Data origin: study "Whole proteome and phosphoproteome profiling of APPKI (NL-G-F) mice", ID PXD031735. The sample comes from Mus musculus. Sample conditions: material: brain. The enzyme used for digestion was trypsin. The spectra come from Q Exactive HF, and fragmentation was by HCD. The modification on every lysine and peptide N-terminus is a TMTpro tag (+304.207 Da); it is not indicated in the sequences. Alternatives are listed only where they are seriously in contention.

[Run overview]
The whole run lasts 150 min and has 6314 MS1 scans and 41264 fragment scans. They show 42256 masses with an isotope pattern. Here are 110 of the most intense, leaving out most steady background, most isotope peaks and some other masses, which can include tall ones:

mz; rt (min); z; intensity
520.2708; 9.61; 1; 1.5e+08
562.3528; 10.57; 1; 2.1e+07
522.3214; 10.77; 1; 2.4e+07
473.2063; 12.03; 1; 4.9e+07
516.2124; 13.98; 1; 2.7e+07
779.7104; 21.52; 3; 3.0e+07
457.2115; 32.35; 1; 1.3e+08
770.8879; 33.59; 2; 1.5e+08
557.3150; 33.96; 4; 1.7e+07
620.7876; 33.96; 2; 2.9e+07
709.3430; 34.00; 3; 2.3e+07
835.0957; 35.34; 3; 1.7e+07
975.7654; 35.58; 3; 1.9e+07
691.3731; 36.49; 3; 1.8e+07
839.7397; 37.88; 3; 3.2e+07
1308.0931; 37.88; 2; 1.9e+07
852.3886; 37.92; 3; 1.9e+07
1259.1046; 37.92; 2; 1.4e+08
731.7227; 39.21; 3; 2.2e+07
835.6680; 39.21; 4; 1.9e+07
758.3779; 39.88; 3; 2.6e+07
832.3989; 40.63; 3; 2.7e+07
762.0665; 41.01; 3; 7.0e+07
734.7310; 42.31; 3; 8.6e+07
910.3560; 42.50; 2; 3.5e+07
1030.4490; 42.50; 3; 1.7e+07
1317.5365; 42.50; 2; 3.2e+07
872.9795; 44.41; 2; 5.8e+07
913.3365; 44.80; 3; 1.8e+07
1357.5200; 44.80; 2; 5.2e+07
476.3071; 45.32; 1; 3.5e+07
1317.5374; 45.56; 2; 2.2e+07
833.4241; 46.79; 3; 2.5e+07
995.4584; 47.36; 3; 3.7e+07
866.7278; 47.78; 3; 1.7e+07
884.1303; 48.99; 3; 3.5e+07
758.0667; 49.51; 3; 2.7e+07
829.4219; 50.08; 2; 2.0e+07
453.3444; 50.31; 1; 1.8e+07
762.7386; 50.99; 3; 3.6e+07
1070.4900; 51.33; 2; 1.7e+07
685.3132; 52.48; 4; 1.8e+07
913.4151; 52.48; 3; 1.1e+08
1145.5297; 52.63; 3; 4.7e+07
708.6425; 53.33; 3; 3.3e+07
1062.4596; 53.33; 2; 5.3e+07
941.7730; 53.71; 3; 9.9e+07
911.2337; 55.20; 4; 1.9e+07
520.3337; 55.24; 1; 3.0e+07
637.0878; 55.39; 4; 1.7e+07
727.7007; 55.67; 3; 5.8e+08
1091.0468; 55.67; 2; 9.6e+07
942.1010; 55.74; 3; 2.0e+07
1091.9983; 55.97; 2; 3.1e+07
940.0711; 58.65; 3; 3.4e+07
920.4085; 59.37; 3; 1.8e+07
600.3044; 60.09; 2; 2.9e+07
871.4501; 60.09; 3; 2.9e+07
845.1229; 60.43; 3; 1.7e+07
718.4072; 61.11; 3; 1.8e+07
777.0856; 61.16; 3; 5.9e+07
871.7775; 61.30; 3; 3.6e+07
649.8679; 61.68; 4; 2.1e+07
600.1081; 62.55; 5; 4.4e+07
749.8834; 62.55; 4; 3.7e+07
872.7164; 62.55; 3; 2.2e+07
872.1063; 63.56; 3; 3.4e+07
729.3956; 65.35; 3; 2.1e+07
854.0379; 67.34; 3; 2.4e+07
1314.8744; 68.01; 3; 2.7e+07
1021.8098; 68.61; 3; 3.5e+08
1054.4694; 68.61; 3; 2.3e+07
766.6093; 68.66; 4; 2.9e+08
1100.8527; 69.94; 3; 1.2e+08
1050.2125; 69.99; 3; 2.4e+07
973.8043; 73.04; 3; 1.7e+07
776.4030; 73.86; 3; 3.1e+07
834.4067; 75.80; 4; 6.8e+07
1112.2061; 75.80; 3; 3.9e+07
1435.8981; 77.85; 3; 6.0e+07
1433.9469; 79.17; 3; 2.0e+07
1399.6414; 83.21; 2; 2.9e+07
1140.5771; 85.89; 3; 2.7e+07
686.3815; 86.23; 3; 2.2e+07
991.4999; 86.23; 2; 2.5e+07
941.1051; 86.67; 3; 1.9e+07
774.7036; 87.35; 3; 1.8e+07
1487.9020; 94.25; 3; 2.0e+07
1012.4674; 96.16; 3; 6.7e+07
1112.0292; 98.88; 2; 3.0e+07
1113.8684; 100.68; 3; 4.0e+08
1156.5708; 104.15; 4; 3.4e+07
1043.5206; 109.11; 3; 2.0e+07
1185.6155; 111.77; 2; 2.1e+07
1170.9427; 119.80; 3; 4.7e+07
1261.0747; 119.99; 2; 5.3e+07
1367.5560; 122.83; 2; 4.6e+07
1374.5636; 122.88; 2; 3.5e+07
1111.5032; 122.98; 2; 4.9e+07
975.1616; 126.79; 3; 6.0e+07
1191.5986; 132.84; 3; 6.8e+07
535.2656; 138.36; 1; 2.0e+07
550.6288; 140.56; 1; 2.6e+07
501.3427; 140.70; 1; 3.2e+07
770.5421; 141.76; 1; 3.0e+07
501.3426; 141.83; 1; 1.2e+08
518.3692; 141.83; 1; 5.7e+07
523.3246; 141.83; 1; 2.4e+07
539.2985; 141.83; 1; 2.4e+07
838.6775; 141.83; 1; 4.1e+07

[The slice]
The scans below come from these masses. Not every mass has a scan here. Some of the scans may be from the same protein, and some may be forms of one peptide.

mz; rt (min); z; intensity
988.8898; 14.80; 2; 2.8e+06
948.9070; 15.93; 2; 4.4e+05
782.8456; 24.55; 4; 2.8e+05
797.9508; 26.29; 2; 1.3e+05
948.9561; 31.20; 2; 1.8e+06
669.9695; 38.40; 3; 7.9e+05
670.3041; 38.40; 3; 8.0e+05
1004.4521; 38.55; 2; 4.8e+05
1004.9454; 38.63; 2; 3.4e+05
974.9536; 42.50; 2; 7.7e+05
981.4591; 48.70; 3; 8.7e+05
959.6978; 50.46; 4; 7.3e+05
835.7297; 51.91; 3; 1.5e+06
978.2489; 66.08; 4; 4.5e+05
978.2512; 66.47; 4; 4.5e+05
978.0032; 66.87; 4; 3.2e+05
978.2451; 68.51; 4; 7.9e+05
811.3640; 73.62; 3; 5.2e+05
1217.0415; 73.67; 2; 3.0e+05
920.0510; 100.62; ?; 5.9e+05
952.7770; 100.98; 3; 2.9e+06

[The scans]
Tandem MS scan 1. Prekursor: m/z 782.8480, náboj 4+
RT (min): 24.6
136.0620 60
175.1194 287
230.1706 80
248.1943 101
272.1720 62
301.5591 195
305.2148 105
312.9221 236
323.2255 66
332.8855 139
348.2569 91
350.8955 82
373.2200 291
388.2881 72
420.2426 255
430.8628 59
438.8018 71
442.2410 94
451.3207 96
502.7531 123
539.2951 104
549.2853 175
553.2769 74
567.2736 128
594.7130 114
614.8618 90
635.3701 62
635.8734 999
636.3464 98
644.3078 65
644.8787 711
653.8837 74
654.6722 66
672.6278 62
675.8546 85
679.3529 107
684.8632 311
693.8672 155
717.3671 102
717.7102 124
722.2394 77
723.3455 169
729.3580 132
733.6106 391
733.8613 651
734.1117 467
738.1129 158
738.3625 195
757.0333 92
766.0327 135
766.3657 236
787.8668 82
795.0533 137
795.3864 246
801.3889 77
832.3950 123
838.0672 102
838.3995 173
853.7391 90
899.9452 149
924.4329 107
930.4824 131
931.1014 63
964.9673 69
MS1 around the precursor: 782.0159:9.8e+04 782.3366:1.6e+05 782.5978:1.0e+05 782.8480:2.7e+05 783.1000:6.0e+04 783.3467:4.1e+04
Putative peptide: DEPSRDEPSQEAERAPS[Phospho]QPPS[Phospho]PTR picked at isotope +1
Assignment confidence: good
Competing matches: n/a
Peak labels: y1 (175.1194), y3 (373.2200), b1 (420.2426), b2 (549.2853), b6^2 (502.7531), b7^2 (567.2736), b10^2 (723.3455), b11^2 (787.8668), b14^3 (644.3078), y4-H3PO4 (442.2410), y5-H3PO4 (539.2951), y6-H3PO4 (636.3464), intact tag (305.2148)

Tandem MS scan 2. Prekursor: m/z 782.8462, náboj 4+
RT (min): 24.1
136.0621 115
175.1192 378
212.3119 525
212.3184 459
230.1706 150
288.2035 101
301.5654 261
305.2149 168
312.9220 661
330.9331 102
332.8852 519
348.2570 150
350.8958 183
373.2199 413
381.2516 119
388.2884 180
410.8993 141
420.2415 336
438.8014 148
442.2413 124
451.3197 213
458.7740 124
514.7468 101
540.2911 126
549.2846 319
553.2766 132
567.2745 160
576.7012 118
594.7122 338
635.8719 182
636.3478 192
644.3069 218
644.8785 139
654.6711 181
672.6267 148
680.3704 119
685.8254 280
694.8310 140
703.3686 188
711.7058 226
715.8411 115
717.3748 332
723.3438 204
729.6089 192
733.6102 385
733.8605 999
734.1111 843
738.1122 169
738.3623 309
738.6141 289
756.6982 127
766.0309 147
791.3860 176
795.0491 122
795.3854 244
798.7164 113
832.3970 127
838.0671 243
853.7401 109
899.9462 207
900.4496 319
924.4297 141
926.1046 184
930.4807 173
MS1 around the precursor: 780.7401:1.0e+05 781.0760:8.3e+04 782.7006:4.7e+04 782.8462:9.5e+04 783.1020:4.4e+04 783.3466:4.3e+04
Putative peptide: DEPSRDEPSQEAERAPS[Phospho]QPPS[Phospho]PTR picked at isotope +1
Assignment confidence: tentative
Competing matches: DEPSRDEPSQEAERAPS[Phospho]Q[Deamidated]PPS[Phospho]PTR - speculative; DEPSRDEPS[Phospho]QEAERAPSQPPS[Phospho]PTR picked at isotope +1 - speculative; DEPS[Phospho]RDEPSQEAERAPSQPPS[Phospho]PTR picked at isotope +1 - speculative
Peak labels, taking the likeliest candidate: y1 (175.1192), y3 (373.2199), b1 (420.2415), b2 (549.2846), b7^2 (567.2745), b10^2 (723.3438), b14^3 (644.3069), y4-H3PO4 (442.2413), y6-H3PO4 (636.3478), intact tag (305.2149)

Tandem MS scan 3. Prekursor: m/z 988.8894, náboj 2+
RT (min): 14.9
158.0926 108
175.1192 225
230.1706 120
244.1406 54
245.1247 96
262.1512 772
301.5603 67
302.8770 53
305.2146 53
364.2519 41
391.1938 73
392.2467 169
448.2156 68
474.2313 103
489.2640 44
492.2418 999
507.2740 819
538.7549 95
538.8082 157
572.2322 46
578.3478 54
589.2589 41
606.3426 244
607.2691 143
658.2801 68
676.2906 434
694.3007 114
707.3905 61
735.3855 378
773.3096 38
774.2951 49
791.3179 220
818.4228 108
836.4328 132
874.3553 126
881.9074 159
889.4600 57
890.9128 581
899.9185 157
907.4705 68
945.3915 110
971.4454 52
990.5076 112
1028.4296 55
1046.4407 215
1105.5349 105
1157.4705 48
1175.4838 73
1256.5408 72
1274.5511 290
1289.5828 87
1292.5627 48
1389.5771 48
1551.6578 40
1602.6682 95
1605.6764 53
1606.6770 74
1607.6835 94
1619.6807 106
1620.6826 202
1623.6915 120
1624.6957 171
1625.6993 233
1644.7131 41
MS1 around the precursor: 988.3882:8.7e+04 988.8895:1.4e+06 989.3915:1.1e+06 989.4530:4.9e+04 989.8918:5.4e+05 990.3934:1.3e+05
Putative peptide: SDVETAT[Phospho]DS[Phospho]DTESR
Assignment confidence: firm
Competing matches: n/a
Peak labels: y1 (175.1192), y2 (262.1512), y3 (391.1938), y4 (492.2418), y5 (607.2691), b1 (392.2467), b2 (507.2740), b3 (606.3426), b4 (735.3855), b5 (836.4328), b6 (907.4705), y1-NH3 (158.0926), y2-H2O (244.1406), y2-NH3 (245.1247), y4-H2O (474.2313), y5-H2O (589.2589), y6-H3PO4 (676.2906), y7-H3PO4 (791.3179), b2-H2O (489.2640), b5-H2O (818.4228), b6-H2O (889.4600), b7-H3PO4 (990.5076), b8-H3PO4 (1105.5349), a1 (364.2519), a3 (578.3478), a4 (707.3905), intact tag (305.2146)

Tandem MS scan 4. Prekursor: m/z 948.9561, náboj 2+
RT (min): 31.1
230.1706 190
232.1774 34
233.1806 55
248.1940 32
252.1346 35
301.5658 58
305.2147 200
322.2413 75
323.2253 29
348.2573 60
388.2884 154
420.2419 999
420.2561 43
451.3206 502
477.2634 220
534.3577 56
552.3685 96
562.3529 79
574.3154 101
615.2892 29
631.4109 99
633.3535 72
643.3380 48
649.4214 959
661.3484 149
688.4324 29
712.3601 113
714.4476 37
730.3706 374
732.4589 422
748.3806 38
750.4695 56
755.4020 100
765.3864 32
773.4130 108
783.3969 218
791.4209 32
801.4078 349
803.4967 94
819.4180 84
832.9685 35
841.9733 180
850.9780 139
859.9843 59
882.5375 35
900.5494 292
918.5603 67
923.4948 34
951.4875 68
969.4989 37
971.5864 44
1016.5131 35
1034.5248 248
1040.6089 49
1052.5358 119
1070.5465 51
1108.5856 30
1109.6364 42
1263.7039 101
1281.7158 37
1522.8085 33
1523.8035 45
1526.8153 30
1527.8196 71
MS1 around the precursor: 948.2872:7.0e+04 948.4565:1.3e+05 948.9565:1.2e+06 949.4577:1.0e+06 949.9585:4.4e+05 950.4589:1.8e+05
Putative peptide: DGPSS[Phospho]APAT[Phospho]PTK
Assignment confidence: good
Competing matches: n/a
Peak labels: y1 (451.3206), y2 (552.3685), y3 (649.4214), b1 (420.2419), b2 (477.2634), b3 (574.3154), b4 (661.3484), y2-H2O (534.3577), y3-H2O (631.4109), y4-H3PO4 (732.4589), y5-H3PO4 (803.4967), y6-H3PO4 (900.5494), y7-H3PO4 (971.5864), y7-NH3 (1052.5358), b4-H2O (643.3380), b5-H3PO4 (730.3706), b6-H3PO4 (801.4078), b8-H3PO4 (969.4989), a4 (633.3535), intact tag (305.2147)

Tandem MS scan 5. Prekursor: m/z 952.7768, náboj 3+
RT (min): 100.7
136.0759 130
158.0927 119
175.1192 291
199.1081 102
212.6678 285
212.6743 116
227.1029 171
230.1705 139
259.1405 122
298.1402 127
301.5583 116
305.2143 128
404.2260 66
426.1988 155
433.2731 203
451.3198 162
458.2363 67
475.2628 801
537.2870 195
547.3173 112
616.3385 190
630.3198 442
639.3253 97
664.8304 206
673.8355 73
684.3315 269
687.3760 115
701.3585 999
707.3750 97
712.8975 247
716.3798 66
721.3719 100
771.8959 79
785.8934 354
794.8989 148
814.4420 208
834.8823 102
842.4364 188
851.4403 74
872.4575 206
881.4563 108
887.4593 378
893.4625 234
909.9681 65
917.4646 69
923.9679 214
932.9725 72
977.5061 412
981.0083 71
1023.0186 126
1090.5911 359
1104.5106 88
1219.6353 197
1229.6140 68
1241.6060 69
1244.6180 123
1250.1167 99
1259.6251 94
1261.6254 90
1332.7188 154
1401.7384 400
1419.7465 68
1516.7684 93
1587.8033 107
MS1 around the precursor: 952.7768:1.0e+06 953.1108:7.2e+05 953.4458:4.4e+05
Putative peptide: QNS[Phospho]ATERADS[Phospho]IEIYIPEAQTR
Assignment confidence: firm
Competing matches: n/a
Peak labels: y1 (175.1192), y3 (404.2260), y4 (475.2628), y6 (701.3585), y7 (814.4420), y8 (977.5061), y9 (1090.5911), y10 (1219.6353), y11 (1332.7188), b1 (433.2731), b2 (547.3173), y1-NH3 (158.0927), y2-NH3 (259.1405), y4-NH3 (458.2363), y6-NH3 (684.3315), y12-H3PO4 (1401.7384), y13-H3PO4 (1516.7684), y14-H3PO4 (1587.8033), y15-H3PO4^2 (872.4575), y18-H3PO4^2 (1023.0186), b3-H3PO4 (616.3385), b4-H3PO4 (687.3760), b6-H3PO4 (917.4646), b7-H3PO4^2 (537.2870), b9-H3PO4 (1259.6251), b9-H3PO4^2 (630.3198), b12-H3PO4^2 (834.8823), PE-CO internal (199.1081), PE internal (227.1029), PEA internal (298.1402), PEAQ internal (426.1988), immonium Y (136.0759), intact tag (305.2143)

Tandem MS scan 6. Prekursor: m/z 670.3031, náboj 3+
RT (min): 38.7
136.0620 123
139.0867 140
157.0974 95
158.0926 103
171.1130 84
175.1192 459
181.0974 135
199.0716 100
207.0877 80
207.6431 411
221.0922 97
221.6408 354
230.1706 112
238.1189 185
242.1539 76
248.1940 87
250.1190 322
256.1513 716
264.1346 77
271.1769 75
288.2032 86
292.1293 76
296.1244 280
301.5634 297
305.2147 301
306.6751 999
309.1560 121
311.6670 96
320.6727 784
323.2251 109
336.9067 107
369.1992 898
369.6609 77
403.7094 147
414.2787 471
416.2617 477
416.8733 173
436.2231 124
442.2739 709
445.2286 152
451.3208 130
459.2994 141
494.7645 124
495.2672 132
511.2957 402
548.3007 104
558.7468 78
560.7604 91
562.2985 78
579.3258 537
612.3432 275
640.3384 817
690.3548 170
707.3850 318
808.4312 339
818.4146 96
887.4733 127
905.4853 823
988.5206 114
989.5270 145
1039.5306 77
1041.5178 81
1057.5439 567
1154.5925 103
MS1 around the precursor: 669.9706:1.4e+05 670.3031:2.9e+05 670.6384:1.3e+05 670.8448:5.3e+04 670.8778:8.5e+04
Putative peptide: HS[Phospho]EPST[Phospho]PTQYGALR picked at isotope +1
Assignment confidence: firm
Competing matches: n/a
Peak labels: y1 (175.1192), y2 (288.2032), y4 (416.2617), y5 (579.3258), y6 (707.3850), y7 (808.4312), y8 (905.4853), b1 (442.2739), b1^2 (221.6408), b3^2 (369.6609), y1-NH3 (158.0926), y2-NH3 (271.1769), y5-NH3 (562.2985), y6-NH3 (690.3548), y8-H2O (887.4733), y9-H3PO4 (988.5206), y9-H3PO4^2 (494.7645), b2-H3PO4 (511.2957), b2-H3PO4^2 (256.1513), b3-H3PO4 (640.3384), b3-H3PO4^2 (320.6727), b4-H3PO4^2 (369.1992), a1 (414.2787), YG internal (221.0922), QY-CO internal (264.1346), QY internal (292.1293), intact tag (305.2147), y9-H3PO4^2 iso1 (495.2672), y9-H3PO4 iso1 (989.5270)

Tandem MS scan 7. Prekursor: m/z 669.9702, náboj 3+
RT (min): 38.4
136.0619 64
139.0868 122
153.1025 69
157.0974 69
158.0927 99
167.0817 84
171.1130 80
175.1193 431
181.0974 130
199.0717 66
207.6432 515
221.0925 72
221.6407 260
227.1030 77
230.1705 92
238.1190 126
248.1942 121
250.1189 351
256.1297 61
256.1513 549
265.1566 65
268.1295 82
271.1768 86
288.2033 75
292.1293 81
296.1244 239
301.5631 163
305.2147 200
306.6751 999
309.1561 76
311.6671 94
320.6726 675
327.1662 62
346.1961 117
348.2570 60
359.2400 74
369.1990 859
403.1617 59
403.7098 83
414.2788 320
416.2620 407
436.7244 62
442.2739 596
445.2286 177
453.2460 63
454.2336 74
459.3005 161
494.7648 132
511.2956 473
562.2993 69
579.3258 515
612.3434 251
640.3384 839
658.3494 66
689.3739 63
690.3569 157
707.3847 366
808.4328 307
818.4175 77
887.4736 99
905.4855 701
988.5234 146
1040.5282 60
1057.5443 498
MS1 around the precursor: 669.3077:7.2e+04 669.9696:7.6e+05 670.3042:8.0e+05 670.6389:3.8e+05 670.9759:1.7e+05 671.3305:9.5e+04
Putative peptide: HS[Phospho]EPST[Phospho]PTQYGALR
Assignment confidence: firm
Competing matches: n/a
Peak labels: y1 (175.1193), y2 (288.2033), y3 (359.2400), y4 (416.2620), y5 (579.3258), y6 (707.3847), y7 (808.4328), y8 (905.4855), y8^2 (453.2460), b1 (442.2739), b1^2 (221.6407), y1-NH3 (158.0927), y2-NH3 (271.1768), y5-NH3 (562.2993), y6-NH3 (690.3569), y8-H2O (887.4736), y9-H3PO4 (988.5234), y9-H3PO4^2 (494.7648), b2-H3PO4 (511.2956), b2-H3PO4^2 (256.1513), b3-H3PO4 (640.3384), b3-H3PO4^2 (320.6726), b4-H3PO4^2 (369.1990), a1 (414.2788), YG internal (221.0925), EP internal (227.1030), QY internal (292.1293), PTQ-H2O internal (309.1561), PTQ internal (327.1662), intact tag (305.2147)

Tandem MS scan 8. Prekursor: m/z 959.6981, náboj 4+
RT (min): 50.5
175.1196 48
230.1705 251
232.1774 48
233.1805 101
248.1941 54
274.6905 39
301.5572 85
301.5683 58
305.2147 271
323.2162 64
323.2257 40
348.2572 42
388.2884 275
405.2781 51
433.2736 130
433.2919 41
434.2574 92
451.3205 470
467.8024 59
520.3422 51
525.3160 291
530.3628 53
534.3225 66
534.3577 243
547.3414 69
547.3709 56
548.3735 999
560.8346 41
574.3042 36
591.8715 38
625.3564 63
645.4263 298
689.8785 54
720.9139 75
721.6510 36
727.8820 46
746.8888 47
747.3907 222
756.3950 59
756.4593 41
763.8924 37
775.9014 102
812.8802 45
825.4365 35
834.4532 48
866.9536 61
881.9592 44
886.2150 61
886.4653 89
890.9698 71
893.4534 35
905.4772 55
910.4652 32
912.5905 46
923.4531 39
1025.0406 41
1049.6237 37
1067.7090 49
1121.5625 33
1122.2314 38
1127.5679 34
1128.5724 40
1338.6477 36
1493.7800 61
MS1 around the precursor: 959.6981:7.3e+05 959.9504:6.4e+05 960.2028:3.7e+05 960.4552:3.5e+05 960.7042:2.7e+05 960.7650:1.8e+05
Putative peptide: QKS[Phospho]DAEEDGVT[Phospho]GS[Phospho]QDEEDSKPK
Assignment confidence: firm
Competing matches: n/a
Peak labels: y1 (451.3205), y2 (548.3735), y2^2 (274.6905), y4 (1067.7090), y4^2 (534.3577), y5^2 (591.8715), y7^2 (720.9139), b1 (433.2736), b2^2 (433.2919), b4^2 (574.3042), y2-H2O (530.3628), y11-H3PO4^2 (905.4772), b3-H3PO4^2 (467.8024), b4-H3PO4 (1049.6237), b4-H3PO4^2 (525.3160), b5-H3PO4^2 (560.8346), b6-H3PO4^2 (625.3564), b7-H3PO4^2 (689.8785), b8-H3PO4 (1493.7800), b8-H3PO4^2 (747.3907), b9-H3PO4^2 (775.9014), b10-H3PO4^2 (825.4365), a1 (405.2781), SK internal (520.3422), intact tag (305.2147)

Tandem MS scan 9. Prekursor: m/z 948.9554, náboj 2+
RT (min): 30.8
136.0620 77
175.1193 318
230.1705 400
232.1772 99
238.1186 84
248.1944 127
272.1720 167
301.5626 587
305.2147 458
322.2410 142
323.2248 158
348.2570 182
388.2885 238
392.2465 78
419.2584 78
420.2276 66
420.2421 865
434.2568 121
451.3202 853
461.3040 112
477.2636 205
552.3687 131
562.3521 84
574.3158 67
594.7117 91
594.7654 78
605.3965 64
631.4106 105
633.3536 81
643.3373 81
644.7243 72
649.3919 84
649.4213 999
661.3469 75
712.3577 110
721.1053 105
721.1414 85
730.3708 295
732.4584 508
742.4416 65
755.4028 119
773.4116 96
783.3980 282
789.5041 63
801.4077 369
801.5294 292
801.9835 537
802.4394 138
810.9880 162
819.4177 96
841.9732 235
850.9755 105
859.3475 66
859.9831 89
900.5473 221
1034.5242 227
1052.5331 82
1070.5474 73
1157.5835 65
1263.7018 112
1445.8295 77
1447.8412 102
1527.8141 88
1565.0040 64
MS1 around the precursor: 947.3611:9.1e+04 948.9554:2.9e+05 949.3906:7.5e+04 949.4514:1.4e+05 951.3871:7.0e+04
Same precursor as scan 4 and at about the same time. The peaks in common include that scan's b1, b2, b3, b4, y1, y2 and y3.
Putative peptide: DGPSS[Phospho]APAT[Phospho]PTK
Assignment confidence: good
Competing matches: n/a
Peak labels: y1 (451.3202), y2 (552.3687), y3 (649.4213), b1 (420.2421), b2 (477.2636), b3 (574.3158), b4 (661.3469), y3-H2O (631.4106), y4-H3PO4 (732.4584), y6-H3PO4 (900.5473), y7-NH3 (1052.5331), b4-H2O (643.3373), b5-H3PO4 (730.3708), b6-H3PO4 (801.4077), a1 (392.2465), a4 (633.3536), intact tag (305.2147)

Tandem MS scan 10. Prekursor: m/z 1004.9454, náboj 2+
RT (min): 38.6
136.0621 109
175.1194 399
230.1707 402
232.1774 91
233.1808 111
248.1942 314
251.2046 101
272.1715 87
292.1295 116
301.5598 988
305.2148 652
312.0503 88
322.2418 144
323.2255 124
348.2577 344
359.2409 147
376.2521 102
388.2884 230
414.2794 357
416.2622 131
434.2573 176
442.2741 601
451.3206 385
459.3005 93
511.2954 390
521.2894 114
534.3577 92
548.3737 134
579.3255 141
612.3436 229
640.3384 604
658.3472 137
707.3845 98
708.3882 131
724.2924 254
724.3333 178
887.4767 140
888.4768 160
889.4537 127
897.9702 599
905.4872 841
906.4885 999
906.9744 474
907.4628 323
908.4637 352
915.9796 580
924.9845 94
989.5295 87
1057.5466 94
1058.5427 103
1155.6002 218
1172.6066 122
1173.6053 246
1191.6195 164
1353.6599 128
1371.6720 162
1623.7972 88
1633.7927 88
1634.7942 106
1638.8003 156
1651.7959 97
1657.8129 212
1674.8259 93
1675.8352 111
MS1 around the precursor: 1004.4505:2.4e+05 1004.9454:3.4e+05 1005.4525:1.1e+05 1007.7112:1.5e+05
Putative peptide: HS[Phospho]EPST[Phospho]PTQYGALR picked at isotope +1
Assignment confidence: fair
Competing matches: HS[Phospho]EPS[Phospho]TPTQYGALR picked at isotope +1 - speculative; HSEPS[Phospho]T[Phospho]PTQYGALR picked at isotope +1 - speculative
Too few site-determining ions to place the modification firmly.
Peak labels, taking the likeliest candidate: y1 (175.1194), y3 (359.2409), y4 (416.2622), y5 (579.3255), y6 (707.3845), y8 (905.4872), b1 (442.2741), y8-H2O (887.4767), y11-H3PO4 (1172.6066), b2-H3PO4 (511.2954), b3-H3PO4 (640.3384), a1 (414.2794), YGA internal (292.1295), intact tag (305.2148), y6 iso1 (708.3882), y8-H2O iso1 (888.4768), y8 iso1 (906.4885), y11-H3PO4 iso1 (1173.6053)

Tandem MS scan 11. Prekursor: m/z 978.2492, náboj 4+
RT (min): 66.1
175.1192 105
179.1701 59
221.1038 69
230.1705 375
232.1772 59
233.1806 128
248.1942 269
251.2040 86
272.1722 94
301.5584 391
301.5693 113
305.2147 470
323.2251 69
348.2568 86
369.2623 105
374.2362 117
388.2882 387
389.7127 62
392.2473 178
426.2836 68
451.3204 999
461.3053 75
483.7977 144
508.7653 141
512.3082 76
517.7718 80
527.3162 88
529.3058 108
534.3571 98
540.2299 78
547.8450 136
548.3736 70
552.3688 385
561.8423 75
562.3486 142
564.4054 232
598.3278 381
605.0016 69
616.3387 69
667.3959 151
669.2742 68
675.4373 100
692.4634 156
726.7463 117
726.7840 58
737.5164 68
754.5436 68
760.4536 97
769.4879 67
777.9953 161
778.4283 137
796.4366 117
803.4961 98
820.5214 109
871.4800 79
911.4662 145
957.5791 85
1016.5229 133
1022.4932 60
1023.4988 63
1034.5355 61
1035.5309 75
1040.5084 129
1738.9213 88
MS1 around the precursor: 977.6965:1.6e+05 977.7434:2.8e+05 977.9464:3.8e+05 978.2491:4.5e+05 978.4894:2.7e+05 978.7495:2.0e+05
Putative peptide: SHSPTHT[Phospho]PT[Phospho]PETKPPTEDELHQQIK picked at isotope +2
Assignment confidence: speculative
Competing matches: SHSPT[Phospho]HTPT[Phospho]PETKPPTEDELHQQIK picked at isotope +2 - speculative; SHS[Phospho]PTHTPT[Phospho]PETKPPTEDELHQQIK picked at isotope +2 - speculative; SHSPTHT[Phospho]PTPET[Phospho]KPPTEDELHQQIK picked at isotope +2 - speculative
Too few site-determining ions to place the modification firmly.
Peak labels, taking the likeliest candidate: y1 (451.3204), y2 (564.4054), y3 (692.4634), y4 (820.5214), y5 (957.5791), y12 (1738.9213), b1 (392.2473), b2 (529.3058), b3 (616.3387), y3-NH3 (675.4373), y4-NH3 (803.4961), b3-H2O (598.3278), b7-H3PO4 (1034.5355), b7-H3PO4^2 (517.7718), PPTED internal (540.2299), PPTEDE internal (669.2742), PETK internal (760.4536), intact tag (305.2147), b7-H3PO4 iso1 (1035.5309)

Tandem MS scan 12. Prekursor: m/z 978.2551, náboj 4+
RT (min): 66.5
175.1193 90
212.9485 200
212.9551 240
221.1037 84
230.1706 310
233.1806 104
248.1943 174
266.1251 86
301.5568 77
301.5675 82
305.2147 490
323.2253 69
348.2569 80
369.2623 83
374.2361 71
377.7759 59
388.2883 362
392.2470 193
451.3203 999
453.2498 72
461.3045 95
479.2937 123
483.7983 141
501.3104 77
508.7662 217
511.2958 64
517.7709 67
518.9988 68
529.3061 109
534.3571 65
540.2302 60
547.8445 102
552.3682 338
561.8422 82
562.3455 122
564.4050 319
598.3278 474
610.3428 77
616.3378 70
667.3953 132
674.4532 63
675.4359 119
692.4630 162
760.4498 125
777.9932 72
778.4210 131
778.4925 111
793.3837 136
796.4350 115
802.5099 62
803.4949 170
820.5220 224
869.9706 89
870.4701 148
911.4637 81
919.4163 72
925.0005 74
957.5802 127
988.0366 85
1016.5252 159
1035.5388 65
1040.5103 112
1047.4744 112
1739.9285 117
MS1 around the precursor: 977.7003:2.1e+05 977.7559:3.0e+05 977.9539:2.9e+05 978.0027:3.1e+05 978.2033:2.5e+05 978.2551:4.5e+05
Putative peptide: SHSPTHT[Phospho]PT[Phospho]PETKPPTEDELHQQIK picked at isotope +2
Assignment confidence: tentative
Competing matches: SHSPT[Phospho]HTPT[Phospho]PETKPPTEDELHQQIK picked at isotope +2 - speculative; SHS[Phospho]PTHTPT[Phospho]PETKPPTEDELHQQIK picked at isotope +2 - speculative; SHSPTHT[Phospho]PTPET[Phospho]KPPTEDELHQQIK picked at isotope +2 - speculative
Too few site-determining ions to place the modification firmly.
Peak labels, taking the likeliest candidate: y1 (451.3203), y2 (564.4050), y3 (692.4630), y4 (820.5220), y5 (957.5802), y5^2 (479.2937), y12^2 (869.9706), b1 (392.2470), b2 (529.3061), b3 (616.3378), y3-H2O (674.4532), y3-NH3 (675.4359), y4-H2O (802.5099), y4-NH3 (803.4949), b2-H2O (511.2958), b3-H2O (598.3278), b5-H2O (796.4350), b7-H3PO4^2 (517.7709), a2 (501.3104), PPTED internal (540.2302), PETK internal (760.4498), intact tag (305.2147), y12^2 iso1 (870.4701)

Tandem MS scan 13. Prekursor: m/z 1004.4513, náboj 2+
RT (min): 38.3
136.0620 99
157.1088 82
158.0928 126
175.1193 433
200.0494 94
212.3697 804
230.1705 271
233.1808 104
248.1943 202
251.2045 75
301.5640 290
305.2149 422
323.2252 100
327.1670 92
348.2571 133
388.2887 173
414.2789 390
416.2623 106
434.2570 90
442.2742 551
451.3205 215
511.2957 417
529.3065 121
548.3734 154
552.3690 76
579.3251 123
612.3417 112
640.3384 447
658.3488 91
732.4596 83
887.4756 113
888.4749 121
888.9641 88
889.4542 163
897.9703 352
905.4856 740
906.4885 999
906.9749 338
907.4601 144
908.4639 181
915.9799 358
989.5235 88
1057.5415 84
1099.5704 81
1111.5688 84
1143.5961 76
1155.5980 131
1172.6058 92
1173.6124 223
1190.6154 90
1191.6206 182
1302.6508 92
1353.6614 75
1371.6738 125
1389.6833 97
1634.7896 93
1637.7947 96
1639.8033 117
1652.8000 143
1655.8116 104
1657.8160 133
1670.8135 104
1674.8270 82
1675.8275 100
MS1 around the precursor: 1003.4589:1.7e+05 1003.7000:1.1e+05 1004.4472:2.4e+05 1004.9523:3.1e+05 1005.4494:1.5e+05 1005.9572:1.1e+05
The same neutral mass as scan 7, at another charge and at about the same time. A modification may sit on another residue here, which would move the fragments between the two sites. The peaks in common include that scan's b1, y1, y4, y5 and y8.
Putative peptide: HSEPS[Phospho]T[Phospho]PTQYGALR
Assignment confidence: fair
Competing matches: HS[Phospho]EPST[Phospho]PTQYGALR - speculative; HS[Phospho]EPS[Phospho]TPTQYGALR - speculative
Too few site-determining ions to place the modification firmly.
Peak labels, taking the likeliest candidate: y1 (175.1193), y4 (416.2623), y5 (579.3251), y8 (905.4856), b1 (442.2742), b2 (529.3065), b3 (658.3488), y1-H2O (157.1088), y1-NH3 (158.0928), y8-H2O (887.4756), b2-H2O (511.2957), b3-H2O (640.3384), a1 (414.2789), PTQ internal (327.1670), intact tag (305.2149), y8-H2O iso1 (888.4749)

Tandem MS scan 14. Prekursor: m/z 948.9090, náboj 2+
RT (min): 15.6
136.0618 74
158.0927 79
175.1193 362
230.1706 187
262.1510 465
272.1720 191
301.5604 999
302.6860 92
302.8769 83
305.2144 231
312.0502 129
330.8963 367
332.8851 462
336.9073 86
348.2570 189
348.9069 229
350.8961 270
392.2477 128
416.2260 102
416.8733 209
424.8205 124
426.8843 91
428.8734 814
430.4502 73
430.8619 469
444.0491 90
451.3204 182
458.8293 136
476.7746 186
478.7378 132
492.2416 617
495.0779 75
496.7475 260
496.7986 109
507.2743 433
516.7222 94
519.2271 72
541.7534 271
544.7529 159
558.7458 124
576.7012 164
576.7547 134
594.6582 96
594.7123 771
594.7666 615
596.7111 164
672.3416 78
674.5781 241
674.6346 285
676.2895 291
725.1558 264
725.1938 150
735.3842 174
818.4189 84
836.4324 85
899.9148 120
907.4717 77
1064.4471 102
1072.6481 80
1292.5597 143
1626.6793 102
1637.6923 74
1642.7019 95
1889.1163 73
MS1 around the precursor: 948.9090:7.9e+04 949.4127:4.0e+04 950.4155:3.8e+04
Compared with scan 3, this peptide measures about 79.96 Da lighter. The peaks in common include that scan's b1, b2, b4, b5, b6, y1, y2 and y4.
Putative peptide: SDVETATDS[Phospho]DTESR
Assignment confidence: good
Competing matches: SDVETAT[Phospho]DSDTESR - speculative
Too few site-determining ions to place the modification firmly.
Peak labels, taking the likeliest candidate: y1 (175.1193), y2 (262.1510), y4 (492.2416), b1 (392.2477), b2 (507.2743), b4 (735.3842), b5 (836.4324), b6 (907.4717), y1-NH3 (158.0927), y6-H3PO4 (676.2895), y10-H3PO4 (1064.4471), y12-H3PO4 (1292.5597), b5-H2O (818.4189), p-H3PO4^2 (899.9148), intact tag (305.2144)

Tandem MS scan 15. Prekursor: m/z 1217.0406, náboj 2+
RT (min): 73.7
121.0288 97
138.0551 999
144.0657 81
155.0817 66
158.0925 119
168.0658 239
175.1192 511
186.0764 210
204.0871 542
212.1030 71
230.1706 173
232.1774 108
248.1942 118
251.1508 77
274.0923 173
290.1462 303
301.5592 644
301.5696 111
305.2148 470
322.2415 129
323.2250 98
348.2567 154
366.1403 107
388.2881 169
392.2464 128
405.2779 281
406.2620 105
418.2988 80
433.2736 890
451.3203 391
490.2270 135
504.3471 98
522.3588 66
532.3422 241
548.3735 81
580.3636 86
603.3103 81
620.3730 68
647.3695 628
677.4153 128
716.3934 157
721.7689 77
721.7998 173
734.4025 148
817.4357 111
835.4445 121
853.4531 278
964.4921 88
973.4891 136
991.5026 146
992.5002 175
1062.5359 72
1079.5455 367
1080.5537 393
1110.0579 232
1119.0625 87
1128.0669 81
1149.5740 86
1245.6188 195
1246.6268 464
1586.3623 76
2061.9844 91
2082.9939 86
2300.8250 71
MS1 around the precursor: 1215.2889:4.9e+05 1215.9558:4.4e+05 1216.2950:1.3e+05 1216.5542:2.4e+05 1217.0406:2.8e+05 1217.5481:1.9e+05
Putative peptide: QVN[Deamidated]S[Phospho]T[Phospho]SSPSPEHLLAEDR picked at isotope +1
Assignment confidence: fair
Competing matches: n/a
Peak labels: y1 (175.1192), y2 (290.1462), y4 (490.2270), y5 (603.3103), y6 (716.3934), y7 (853.4531), y9 (1079.5455), b1 (433.2736), b2 (532.3422), b3 (647.3695), y1-NH3 (158.0925), y7-H2O (835.4445), y8-H2O (964.4921), y11-H2O (1245.6188), a1 (405.2779), a2 (504.3471), intact tag (305.2148), y9 iso1 (1080.5537), y11-H2O iso1 (1246.6268)

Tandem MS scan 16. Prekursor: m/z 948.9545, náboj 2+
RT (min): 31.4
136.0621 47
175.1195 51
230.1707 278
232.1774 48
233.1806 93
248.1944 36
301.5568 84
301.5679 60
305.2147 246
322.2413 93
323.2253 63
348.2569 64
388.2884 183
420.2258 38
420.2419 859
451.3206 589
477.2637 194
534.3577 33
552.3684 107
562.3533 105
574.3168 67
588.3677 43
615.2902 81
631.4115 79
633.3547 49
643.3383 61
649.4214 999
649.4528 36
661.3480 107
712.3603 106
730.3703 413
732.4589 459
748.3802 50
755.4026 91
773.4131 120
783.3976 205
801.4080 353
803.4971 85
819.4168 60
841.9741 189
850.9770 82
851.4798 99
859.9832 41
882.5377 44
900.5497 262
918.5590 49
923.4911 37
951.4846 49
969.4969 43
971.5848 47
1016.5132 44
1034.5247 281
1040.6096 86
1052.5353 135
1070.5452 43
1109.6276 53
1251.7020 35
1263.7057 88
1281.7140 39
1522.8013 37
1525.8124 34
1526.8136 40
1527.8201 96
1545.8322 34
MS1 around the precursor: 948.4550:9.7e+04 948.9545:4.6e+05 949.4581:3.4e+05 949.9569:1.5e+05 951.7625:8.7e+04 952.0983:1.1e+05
Same precursor as scan 9. Recurring here: that scan's b1, b2, b3, b4, y1, y2 and y3.
Putative peptide: DGPSS[Phospho]APAT[Phospho]PTK
Assignment confidence: good
Competing matches: n/a
Peak labels: y1 (451.3206), y2 (552.3684), y3 (649.4214), b1 (420.2419), b2 (477.2637), b3 (574.3168), b4 (661.3480), y2-H2O (534.3577), y3-H2O (631.4115), y4-H3PO4 (732.4589), y5-H3PO4 (803.4971), y6-H3PO4 (900.5497), y7-H3PO4 (971.5848), y7-NH3 (1052.5353), b4-H2O (643.3383), b5-H3PO4 (730.3703), b6-H3PO4 (801.4080), b8-H3PO4 (969.4969), a4 (633.3547), intact tag (305.2147)

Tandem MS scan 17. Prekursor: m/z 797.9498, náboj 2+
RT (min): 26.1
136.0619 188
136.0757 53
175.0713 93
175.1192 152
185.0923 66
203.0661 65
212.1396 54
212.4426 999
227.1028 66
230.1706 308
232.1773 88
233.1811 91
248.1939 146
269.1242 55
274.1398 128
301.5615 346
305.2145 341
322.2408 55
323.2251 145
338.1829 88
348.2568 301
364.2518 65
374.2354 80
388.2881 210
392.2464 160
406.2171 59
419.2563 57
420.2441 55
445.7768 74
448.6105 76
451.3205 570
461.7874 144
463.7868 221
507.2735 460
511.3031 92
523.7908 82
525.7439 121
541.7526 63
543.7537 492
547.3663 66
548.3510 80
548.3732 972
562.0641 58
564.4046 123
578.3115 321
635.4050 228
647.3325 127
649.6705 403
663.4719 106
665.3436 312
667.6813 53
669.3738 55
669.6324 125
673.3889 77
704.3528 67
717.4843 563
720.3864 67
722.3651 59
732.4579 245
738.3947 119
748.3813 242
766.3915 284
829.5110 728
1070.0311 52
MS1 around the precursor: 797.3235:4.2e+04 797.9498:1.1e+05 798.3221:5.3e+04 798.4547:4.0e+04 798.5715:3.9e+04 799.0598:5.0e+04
Putative peptide: SDASTPPSPK
Assignment confidence: firm
Competing matches: n/a
Peak labels: y1 (451.3205), y2 (548.3732), y3 (635.4050), y4 (732.4579), y5 (829.5110), b1 (392.2464), b2 (507.2735), b3 (578.3115), b4 (665.3436), b5 (766.3915), b4-H2O (647.3325), b5-H2O (748.3813), a1 (364.2518), a5 (738.3947), intact tag (305.2145)

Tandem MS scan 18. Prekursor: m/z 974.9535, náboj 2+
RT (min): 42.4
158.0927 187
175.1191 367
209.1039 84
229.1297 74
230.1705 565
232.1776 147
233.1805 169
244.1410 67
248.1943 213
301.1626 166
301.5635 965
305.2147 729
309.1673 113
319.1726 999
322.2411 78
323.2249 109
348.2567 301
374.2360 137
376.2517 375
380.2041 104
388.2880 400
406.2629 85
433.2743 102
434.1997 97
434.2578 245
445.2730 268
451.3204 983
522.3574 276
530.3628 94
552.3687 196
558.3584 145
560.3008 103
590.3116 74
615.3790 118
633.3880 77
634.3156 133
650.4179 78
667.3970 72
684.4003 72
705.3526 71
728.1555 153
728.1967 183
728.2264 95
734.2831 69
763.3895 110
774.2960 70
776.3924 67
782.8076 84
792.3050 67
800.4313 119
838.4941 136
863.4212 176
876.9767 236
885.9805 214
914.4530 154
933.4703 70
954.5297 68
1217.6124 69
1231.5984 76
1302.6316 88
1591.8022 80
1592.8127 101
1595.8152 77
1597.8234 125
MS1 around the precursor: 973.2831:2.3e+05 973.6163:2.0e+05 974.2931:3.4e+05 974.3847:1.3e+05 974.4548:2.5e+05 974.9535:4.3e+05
Putative peptide: AS[Phospho]LGS[Phospho]DDSTQAK picked at isotope +1
Assignment confidence: good
Competing matches: n/a
Peak labels: y1 (451.3204), y2 (522.3574), y3 (650.4179), y5 (838.4941), b1 (376.2517), y3-NH3 (633.3880), b2-H3PO4 (445.2730), b3-H3PO4 (558.3584), b4-H3PO4 (615.3790), a1 (348.2567), intact tag (305.2147)

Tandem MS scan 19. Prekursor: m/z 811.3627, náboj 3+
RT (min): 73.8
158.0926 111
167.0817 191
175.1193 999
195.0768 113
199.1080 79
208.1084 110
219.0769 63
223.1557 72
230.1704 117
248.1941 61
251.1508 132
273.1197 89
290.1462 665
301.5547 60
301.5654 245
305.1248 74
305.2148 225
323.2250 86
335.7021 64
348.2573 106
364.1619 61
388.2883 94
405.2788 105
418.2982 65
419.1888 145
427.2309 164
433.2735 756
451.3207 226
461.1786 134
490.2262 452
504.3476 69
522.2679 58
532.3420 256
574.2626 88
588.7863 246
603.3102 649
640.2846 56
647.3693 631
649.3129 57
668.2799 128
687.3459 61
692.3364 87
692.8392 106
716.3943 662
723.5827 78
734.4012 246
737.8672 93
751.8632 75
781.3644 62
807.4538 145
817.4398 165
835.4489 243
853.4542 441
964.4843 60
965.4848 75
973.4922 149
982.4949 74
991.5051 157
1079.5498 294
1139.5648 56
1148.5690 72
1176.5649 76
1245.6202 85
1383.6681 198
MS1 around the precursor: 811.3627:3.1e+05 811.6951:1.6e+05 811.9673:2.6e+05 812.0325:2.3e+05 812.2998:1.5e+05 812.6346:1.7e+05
Putative peptide: QVN[Deamidated]S[Phospho]T[Phospho]SSPSPEHLLAEDR
Assignment confidence: fair
Competing matches: QVNSTSS[Phospho]PS[Phospho]PEHLLAEDR picked at isotope +1 - speculative
Peak labels, taking the likeliest candidate: y1 (175.1193), y2 (290.1462), y3 (419.1888), y4 (490.2262), y5 (603.3102), y6 (716.3943), y7 (853.4542), y7^2 (427.2309), y8 (982.4949), y9 (1079.5498), b1 (433.2735), b2 (532.3420), b3 (647.3693), y1-NH3 (158.0926), y2-NH3 (273.1197), y7-H2O (835.4489), y8-H2O (964.4843), y10-H2O (1148.5690), y11-H2O (1245.6202), a1 (405.2788), a2 (504.3476), HL-CO internal (223.1557), HL internal (251.1508), PEH internal (364.1619), intact tag (305.2148)

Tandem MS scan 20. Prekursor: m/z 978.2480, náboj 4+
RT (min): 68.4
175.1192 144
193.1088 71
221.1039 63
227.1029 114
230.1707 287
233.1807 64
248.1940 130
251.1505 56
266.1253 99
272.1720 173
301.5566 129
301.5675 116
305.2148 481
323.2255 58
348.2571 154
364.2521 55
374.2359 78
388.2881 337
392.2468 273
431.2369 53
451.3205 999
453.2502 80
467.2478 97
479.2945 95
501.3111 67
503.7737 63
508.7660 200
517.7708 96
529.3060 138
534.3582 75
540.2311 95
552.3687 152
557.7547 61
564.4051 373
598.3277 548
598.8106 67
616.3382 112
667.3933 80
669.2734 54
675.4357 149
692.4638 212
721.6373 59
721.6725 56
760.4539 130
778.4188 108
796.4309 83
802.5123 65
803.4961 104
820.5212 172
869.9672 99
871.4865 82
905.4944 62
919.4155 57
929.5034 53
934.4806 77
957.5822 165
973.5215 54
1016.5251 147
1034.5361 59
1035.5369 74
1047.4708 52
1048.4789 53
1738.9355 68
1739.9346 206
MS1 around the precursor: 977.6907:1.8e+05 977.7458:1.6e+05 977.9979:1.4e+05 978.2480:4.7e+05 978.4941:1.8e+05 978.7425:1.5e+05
Putative peptide: SHSPT[Phospho]HTPT[Phospho]PETKPPTEDELHQQIK picked at isotope +2
Assignment confidence: tentative
Competing matches: SHS[Phospho]PTHTPT[Phospho]PETKPPTEDELHQQIK picked at isotope +2 - speculative; SHSPTHT[Phospho]PT[Phospho]PETKPPTEDELHQQIK picked at isotope +2 - speculative; SHSPT[Phospho]HTPTPET[Phospho]KPPTEDELHQQIK picked at isotope +2 - speculative
Too few site-determining ions to place the modification firmly.
Peak labels, taking the likeliest candidate: y1 (451.3205), y2 (564.4051), y3 (692.4638), y4 (820.5212), y5 (957.5822), y5^2 (479.2945), y12 (1738.9355), y12^2 (869.9672), b1 (392.2468), b2 (529.3060), b3 (616.3382), y3-NH3 (675.4357), y4-H2O (802.5123), y4-NH3 (803.4961), b3-H2O (598.3277), b5-H3PO4 (796.4309), b6-H3PO4^2 (467.2478), b7-H3PO4 (1034.5361), b7-H3PO4^2 (517.7708), b7-H2O^2 (557.7547), a1 (364.2521), a2 (501.3111), PE internal (227.1029), LH internal (251.1505), HQ internal (266.1253), TK internal (534.3582), PPTED internal (540.2311), PPTEDE internal (669.2734), PETK internal (760.4539), intact tag (305.2148), b7-H3PO4 iso1 (1035.5369), y12 iso1 (1739.9346)

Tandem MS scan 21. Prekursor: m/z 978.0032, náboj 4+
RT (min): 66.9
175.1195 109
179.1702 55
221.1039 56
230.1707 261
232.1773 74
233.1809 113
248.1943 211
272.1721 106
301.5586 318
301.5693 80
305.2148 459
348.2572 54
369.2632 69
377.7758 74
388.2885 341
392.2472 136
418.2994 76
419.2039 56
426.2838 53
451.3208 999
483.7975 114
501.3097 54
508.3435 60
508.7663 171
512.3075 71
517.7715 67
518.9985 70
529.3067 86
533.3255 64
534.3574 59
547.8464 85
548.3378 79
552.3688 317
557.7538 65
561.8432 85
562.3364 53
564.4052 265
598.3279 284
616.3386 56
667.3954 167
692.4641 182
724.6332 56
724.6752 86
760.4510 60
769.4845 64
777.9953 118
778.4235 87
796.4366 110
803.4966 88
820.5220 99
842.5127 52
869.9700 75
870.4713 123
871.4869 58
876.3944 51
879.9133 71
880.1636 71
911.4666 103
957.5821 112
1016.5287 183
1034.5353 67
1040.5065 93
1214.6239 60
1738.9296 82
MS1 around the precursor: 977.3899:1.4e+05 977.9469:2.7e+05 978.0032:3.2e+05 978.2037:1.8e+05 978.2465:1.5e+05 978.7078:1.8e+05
Putative peptide: SHS[Phospho]PTHTPT[Phospho]PETKPPTEDELHQQIK picked at isotope +1
Assignment confidence: speculative
Competing matches: SHSPTHT[Phospho]PT[Phospho]PETKPPTEDELHQQIK picked at isotope +1 - speculative; SHSPT[Phospho]HTPT[Phospho]PETKPPTEDELHQQIK picked at isotope +1 - speculative; SHS[Phospho]PTHTPTPET[Phospho]KPPTEDELHQQIK picked at isotope +1 - speculative
Too few site-determining ions to place the modification firmly.
Peak labels, taking the likeliest candidate: y1 (451.3208), y2 (564.4052), y3 (692.4641), y4 (820.5220), y5 (957.5821), y12 (1738.9296), y12^2 (869.9700), b1 (392.2472), b2 (529.3067), y4-NH3 (803.4966), b3-H3PO4 (598.3279), b5-H3PO4 (796.4366), b5-H2O (876.3944), b7-H3PO4 (1034.5353), b7-H3PO4^2 (517.7715), b7-H2O^2 (557.7538), a2 (501.3097), PETK internal (760.4510), intact tag (305.2148), y12^2 iso1 (870.4713)

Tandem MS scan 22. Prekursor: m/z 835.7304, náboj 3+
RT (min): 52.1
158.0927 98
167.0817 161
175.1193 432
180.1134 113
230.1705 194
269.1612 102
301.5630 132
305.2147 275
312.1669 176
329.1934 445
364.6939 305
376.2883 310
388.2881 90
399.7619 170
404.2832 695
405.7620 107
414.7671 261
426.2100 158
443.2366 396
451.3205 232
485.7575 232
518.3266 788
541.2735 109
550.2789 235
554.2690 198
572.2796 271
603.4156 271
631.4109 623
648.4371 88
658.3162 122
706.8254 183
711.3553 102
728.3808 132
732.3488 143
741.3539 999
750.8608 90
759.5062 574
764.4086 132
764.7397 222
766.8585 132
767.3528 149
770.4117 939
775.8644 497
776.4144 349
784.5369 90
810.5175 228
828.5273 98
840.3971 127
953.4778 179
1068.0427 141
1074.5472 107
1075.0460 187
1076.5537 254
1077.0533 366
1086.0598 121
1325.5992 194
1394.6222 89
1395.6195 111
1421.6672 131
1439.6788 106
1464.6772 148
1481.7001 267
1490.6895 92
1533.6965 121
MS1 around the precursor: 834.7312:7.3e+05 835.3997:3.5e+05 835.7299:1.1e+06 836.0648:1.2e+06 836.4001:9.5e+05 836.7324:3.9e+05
Putative peptide: no reliable match

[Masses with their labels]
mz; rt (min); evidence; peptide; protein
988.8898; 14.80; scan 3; SDVETAT[Phospho]DS[Phospho]DTESR; Dlgap2
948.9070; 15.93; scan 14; SDVETATDS[Phospho]DTESR (site uncertain); Dlgap2
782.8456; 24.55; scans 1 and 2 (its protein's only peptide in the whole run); DEPSRDEPSQEAERAPS[Phospho]QPPS[Phospho]PTR picked at isotope +1; Gemin5 (rests on one peptide)
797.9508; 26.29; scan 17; SDASTPPSPK; Canx
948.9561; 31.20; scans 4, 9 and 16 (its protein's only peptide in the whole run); DGPSS[Phospho]APAT[Phospho]PTK; Vcpip1 (rests on one peptide)
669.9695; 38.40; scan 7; HS[Phospho]EPST[Phospho]PTQYGALR; Dlgap2
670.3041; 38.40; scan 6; HS[Phospho]EPST[Phospho]PTQYGALR picked at isotope +1; Dlgap2
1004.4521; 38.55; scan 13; HSEPS[Phospho]T[Phospho]PTQYGALR (site uncertain); Dlgap2
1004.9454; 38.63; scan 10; HS[Phospho]EPST[Phospho]PTQYGALR picked at isotope +1 (site uncertain); Dlgap2
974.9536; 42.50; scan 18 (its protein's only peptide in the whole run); AS[Phospho]LGS[Phospho]DDSTQAK picked at isotope +1; Adcy9 (rests on one peptide)
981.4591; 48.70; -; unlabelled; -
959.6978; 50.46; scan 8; QKS[Phospho]DAEEDGVT[Phospho]GS[Phospho]QDEEDSKPK; Canx
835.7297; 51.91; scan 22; unlabelled; -
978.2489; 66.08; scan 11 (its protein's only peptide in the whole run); SHSPTHT[Phospho]PT[Phospho]PETKPPTEDELHQQIK picked at isotope +2 (only a guess); Rgs7, if the peptide is right (rests on one peptide)
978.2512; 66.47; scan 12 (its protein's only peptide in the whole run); SHSPTHT[Phospho]PT[Phospho]PETKPPTEDELHQQIK picked at isotope +2 (only a guess); Rgs7, if the peptide is right (rests on one peptide)
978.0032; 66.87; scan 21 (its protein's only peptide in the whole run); SHS[Phospho]PTHTPT[Phospho]PETKPPTEDELHQQIK picked at isotope +1 (only a guess); Rgs7, if the peptide is right (rests on one peptide)
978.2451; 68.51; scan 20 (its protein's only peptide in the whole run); SHSPT[Phospho]HTPT[Phospho]PETKPPTEDELHQQIK picked at isotope +2 (site uncertain); Rgs7 (rests on one peptide)
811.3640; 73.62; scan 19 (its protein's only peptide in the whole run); QVN[Deamidated]S[Phospho]T[Phospho]SSPSPEHLLAEDR (modification uncertain); Uprt (rests on one peptide)
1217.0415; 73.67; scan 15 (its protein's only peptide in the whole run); QVN[Deamidated]S[Phospho]T[Phospho]SSPSPEHLLAEDR picked at isotope +1 (uncertain); Uprt, if the peptide is right (rests on one peptide)
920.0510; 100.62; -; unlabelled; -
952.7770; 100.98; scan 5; QNS[Phospho]ATERADS[Phospho]IEIYIPEAQTR; Dlgap2

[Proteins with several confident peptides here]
- Scans 3, 5, 6, 7, 10, 13 and 14: 3 peptides of Disks large-associated protein 2 (Dlgap2, Q8BJ42). These scans cover residues 737-750, 810-823 and 1038-1058 of its 1059 residues.
- Scans 8 and 17: 2 peptides of Calnexin (Canx, P35564). These scans cover residues 49-58 and 551-572 of its 591 residues.